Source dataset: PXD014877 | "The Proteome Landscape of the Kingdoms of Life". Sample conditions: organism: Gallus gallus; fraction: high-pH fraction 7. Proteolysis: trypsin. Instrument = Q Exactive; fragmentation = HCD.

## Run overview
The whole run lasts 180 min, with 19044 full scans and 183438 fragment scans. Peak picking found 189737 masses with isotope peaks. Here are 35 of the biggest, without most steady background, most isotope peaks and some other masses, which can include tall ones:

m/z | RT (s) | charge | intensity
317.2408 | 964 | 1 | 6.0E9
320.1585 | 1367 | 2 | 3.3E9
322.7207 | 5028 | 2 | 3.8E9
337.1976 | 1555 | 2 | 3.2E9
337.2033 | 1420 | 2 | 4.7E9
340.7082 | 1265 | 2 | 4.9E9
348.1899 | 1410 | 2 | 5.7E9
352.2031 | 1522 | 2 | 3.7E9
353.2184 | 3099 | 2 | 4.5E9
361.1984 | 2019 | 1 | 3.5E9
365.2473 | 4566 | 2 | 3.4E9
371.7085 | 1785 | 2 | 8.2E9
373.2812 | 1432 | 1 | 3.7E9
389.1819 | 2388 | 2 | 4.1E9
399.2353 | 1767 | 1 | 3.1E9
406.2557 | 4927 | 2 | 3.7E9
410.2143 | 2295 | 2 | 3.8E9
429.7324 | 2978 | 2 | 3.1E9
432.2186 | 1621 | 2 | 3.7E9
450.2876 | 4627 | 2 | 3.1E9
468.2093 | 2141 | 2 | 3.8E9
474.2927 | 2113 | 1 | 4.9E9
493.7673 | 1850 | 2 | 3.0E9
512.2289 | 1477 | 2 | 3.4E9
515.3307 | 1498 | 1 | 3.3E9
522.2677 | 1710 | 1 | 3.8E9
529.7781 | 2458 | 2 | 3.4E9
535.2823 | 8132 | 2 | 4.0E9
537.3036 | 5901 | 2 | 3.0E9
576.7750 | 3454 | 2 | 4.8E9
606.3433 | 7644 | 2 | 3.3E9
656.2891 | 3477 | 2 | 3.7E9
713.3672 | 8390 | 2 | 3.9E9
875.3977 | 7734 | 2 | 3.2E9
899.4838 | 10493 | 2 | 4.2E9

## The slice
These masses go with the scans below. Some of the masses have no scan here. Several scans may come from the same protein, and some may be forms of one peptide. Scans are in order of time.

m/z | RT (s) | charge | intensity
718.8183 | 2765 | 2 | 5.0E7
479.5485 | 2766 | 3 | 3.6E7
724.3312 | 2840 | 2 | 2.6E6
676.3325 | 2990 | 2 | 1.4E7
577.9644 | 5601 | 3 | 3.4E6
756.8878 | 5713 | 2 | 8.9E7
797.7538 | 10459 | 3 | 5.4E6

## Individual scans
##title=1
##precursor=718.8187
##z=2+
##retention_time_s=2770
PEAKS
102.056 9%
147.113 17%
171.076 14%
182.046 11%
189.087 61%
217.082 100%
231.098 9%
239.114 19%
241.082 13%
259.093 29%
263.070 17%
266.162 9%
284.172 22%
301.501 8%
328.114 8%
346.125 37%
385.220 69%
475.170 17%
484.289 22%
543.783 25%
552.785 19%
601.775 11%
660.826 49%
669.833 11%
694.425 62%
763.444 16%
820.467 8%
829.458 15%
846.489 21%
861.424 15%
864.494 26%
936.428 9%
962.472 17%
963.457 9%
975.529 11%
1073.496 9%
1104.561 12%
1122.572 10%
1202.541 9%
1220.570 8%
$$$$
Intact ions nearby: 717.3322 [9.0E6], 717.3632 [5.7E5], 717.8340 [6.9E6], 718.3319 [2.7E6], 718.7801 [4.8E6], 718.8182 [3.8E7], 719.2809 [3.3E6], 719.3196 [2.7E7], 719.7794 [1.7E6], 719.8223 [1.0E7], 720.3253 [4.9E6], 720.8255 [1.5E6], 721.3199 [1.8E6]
Suggested sequence: SEEETS[Phospho]PLVTHK - 99%
Fragment assignments: 217.082 b2 | 385.220 y3 | 694.425 y6 | 189.087 a2 | 346.125 b3 | 259.093 int EE | 864.494 y8-H3PO4 | 484.289 y4 | 284.172 y2 | 239.114 int TH | 147.113 y1 | 475.170 b4 | 962.472 y8 | 763.444 y7-H3PO4 | 861.424 y7 | 241.082 int EE-H2O | 669.833 precursor-H3PO4++ | 601.775 y10-H2O++ | 1122.572 y10-H3PO4 | 1202.541 y10-H2O | 102.056 E immonium | 266.162 y2-H2O | 1073.496 y9-H2O | 231.098 int ET | 328.114 b3-H2O

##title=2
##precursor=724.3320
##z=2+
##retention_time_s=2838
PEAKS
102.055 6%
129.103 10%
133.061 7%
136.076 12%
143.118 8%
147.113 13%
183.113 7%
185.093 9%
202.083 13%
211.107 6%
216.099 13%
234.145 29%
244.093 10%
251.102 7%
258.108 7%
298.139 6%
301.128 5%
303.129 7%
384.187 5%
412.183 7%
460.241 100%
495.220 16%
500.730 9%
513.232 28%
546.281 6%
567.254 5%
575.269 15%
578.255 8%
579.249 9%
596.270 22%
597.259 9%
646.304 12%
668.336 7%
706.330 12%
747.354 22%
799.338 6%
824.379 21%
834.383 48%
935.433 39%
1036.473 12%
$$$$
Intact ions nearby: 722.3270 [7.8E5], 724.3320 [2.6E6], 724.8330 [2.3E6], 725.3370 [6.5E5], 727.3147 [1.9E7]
Suggested sequence: [Gln->pyro-Glu]-QVSNTTSTADPESK - 99%
Fragment assignments: 460.241 y4 | 834.383 y8 | 935.433 y9 | 234.145 y2 | 513.232 b5 | 747.354 y7 | 596.270 b6-H2O | 495.220 b5-H2O | 575.269 y5 | 202.083 int SN | 216.099 int NT | 147.113 y1 | 1036.473 y10 | 646.304 y6 | 129.103 y1-H2O | 597.259 b6-NH3 | 303.129 int SNT | 183.113 a2 | 412.183 b4 | 298.139 b3 | 102.055 E immonium | 211.107 b2 | 567.254 y11-NH3++ | 384.187 a4

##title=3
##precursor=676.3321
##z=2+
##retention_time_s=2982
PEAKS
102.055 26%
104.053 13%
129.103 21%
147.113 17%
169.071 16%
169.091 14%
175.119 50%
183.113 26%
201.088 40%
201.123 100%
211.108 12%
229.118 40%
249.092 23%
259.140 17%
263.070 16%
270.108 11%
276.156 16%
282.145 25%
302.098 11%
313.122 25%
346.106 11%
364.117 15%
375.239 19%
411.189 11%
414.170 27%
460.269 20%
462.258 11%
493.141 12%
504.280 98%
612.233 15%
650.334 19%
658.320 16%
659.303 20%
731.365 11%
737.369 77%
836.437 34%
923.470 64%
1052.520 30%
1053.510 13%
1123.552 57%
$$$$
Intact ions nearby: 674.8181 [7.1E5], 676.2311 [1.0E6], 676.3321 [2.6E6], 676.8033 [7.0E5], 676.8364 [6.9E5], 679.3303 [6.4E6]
Suggested sequence: EVAESVSSTSVEK - 99%
Fragment assignments: 201.123 a2 | 737.369 y7 | 923.470 y9 | 1123.552 y11 | 229.118 b2 | 201.088 int AE | 836.437 y8 | 1052.520 y10 | 102.055 a1 | 282.145 b3-H2O | 129.103 y1-H2O | 650.334 y6 | 147.113 y1 | 276.156 y2 | 211.108 b2-H2O | 462.258 y4 | 411.189 b4-H2O

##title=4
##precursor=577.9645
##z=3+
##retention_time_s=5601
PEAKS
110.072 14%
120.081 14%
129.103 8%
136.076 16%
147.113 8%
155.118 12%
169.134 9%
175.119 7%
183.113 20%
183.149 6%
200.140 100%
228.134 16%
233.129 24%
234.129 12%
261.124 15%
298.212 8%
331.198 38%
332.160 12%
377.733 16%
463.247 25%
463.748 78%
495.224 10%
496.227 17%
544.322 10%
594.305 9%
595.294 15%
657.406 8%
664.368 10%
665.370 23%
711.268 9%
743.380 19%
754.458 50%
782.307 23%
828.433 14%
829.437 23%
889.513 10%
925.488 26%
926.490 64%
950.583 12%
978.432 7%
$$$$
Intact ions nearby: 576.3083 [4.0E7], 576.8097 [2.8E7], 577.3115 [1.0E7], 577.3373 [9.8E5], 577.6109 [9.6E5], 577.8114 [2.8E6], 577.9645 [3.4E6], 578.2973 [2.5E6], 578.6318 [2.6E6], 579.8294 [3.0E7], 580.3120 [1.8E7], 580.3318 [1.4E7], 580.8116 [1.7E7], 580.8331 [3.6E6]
Suggested sequence: MHPGGC[Carbamidomethyl]AAPVPLIQQR - 90%
Fragment assignments: 754.458 y6 | 782.307 b8 | 377.733 y6++ | 110.072 H immonium | 950.583 y8 | 544.322 y4 | 711.268 b7 | 657.406 y5 | 175.119 y1 | 978.432 b10

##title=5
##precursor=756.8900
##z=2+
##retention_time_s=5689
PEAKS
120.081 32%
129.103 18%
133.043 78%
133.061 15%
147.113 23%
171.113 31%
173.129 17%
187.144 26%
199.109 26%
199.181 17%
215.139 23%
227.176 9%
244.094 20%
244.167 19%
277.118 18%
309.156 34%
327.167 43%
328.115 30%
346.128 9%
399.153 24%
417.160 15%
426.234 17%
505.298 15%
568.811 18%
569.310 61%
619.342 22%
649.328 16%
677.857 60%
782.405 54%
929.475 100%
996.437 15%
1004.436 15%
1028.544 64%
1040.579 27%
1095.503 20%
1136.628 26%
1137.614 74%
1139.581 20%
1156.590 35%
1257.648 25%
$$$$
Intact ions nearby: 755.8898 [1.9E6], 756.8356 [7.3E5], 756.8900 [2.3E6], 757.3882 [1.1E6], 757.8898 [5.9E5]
Suggested sequence: ASPTQVFYNGTTVK - 99%
Fragment assignments: 929.475 y8 | 1028.544 y9 | 677.857 y12++ | 782.405 y7 | 327.167 int PTQ | 309.156 int PTQ-H2O | 120.081 F immonium | 1257.648 y11 | 147.113 y1 | 619.342 y6 | 1139.581 y10-NH3 | 129.103 y1-H2O | 426.234 int PTQV | 505.298 y5

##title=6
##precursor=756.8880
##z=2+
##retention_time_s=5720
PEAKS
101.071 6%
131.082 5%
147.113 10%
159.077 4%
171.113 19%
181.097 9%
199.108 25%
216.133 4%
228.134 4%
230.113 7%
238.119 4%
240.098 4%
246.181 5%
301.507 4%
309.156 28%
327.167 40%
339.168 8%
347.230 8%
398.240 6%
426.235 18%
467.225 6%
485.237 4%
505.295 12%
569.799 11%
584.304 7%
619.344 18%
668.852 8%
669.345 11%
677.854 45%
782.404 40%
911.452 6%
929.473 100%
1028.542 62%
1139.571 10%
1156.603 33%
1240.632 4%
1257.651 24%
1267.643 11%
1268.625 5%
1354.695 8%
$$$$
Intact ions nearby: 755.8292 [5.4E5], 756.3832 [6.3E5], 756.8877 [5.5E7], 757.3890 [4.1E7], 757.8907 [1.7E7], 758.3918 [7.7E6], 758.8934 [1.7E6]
The same precursor as scan 5. Recurring here: scan 5's y1, y5, y6, y7, y8, y9, y11 and y12++.
Suggested sequence: ASPTQVFYNGTTVK - 99%
Fragment assignments: 929.473 y8 | 1028.542 y9 | 677.854 y12++ | 327.167 int PTQ | 782.404 y7 | 1156.603 y10 | 309.156 int PTQ-H2O | 199.108 int PT | 1257.651 y11 | 171.113 int PT-CO | 426.235 int PTQV | 619.344 y6 | 505.295 y5 | 669.345 y12-NH3++ | 569.799 y10-H2O++ | 147.113 y1 | 1139.571 y10-NH3 | 181.097 int PT-H2O | 339.168 b4-H2O | 668.852 y12-H2O++ | 347.230 y3 | 1354.695 y12 | 584.304 b6 | 230.113 int TQ | 101.071 Q immonium | 467.225 b5-H2O | 911.452 y8-H2O | 131.082 a2 | 246.181 y2 | 159.077 b2 | 238.119 b3-H2O | 485.237 b5 | 1240.632 y11-NH3 | 228.134 a3

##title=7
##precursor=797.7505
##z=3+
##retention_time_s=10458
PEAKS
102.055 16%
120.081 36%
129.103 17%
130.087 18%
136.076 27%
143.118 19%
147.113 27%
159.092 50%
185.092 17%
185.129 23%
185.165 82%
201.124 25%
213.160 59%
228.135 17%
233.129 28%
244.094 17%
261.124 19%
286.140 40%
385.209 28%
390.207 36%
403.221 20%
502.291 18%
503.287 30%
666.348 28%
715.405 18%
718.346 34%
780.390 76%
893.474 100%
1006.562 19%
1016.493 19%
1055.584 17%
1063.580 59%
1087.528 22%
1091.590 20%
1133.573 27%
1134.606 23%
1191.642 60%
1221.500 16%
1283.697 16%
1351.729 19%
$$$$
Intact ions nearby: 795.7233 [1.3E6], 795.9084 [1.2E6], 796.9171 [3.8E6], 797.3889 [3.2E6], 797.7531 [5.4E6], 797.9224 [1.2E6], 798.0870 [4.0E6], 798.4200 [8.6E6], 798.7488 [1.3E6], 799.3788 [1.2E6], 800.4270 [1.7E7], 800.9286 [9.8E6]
Suggested sequence: TTTVVNVEGDALGAGILNYLNEK - 99%
Fragment assignments: 893.474 y7 | 780.390 y6 | 1191.642 y11 | 1063.580 y9 | 286.140 b3-H2O | 503.287 y4 | 385.209 b4-H2O | 666.348 y5 | 147.113 y1 | 136.076 Y immonium | 201.124 int TV | 185.129 int AL | 1087.528 b11 | 403.221 b4 | 1016.493 b10 | 1006.562 y8 | 715.405 b7 | 130.087 y1-NH3 | 502.291 b5 | 228.135 int LN | 244.094 int NE | 129.103 y1-H2O | 185.092 b2-H2O | 102.055 E immonium

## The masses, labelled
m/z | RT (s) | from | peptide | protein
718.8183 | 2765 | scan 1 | SEEETS[Phospho]PLVTHK | SLC1A4
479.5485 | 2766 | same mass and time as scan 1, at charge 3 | SEEETS[Phospho]PLVTHK | SLC1A4
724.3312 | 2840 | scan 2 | [Gln->pyro-Glu]-QVSNTTSTADPESK | SLC1A4
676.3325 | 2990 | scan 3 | EVAESVSSTSVEK | RBM48
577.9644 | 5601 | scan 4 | MHPGGC[Carbamidomethyl]AAPVPLIQQR | RBM48
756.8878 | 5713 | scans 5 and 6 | ASPTQVFYNGTTVK | ATP5D
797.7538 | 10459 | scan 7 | TTTVVNVEGDALGAGILNYLNEK | SLC1A4

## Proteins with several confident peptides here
- Scans 1, 2 and 7: 3 peptides of Amino acid transporter (SLC1A4, E1BRV6). These scans cover residues 457-479, 501-512 and 514-527 of its 531 residues.
- Scans 3 and 4: 2 peptides of RNA-binding protein 48 (RBM48, Q5F3S8). These scans cover residues 232-247 and 322-334 of its 350 residues.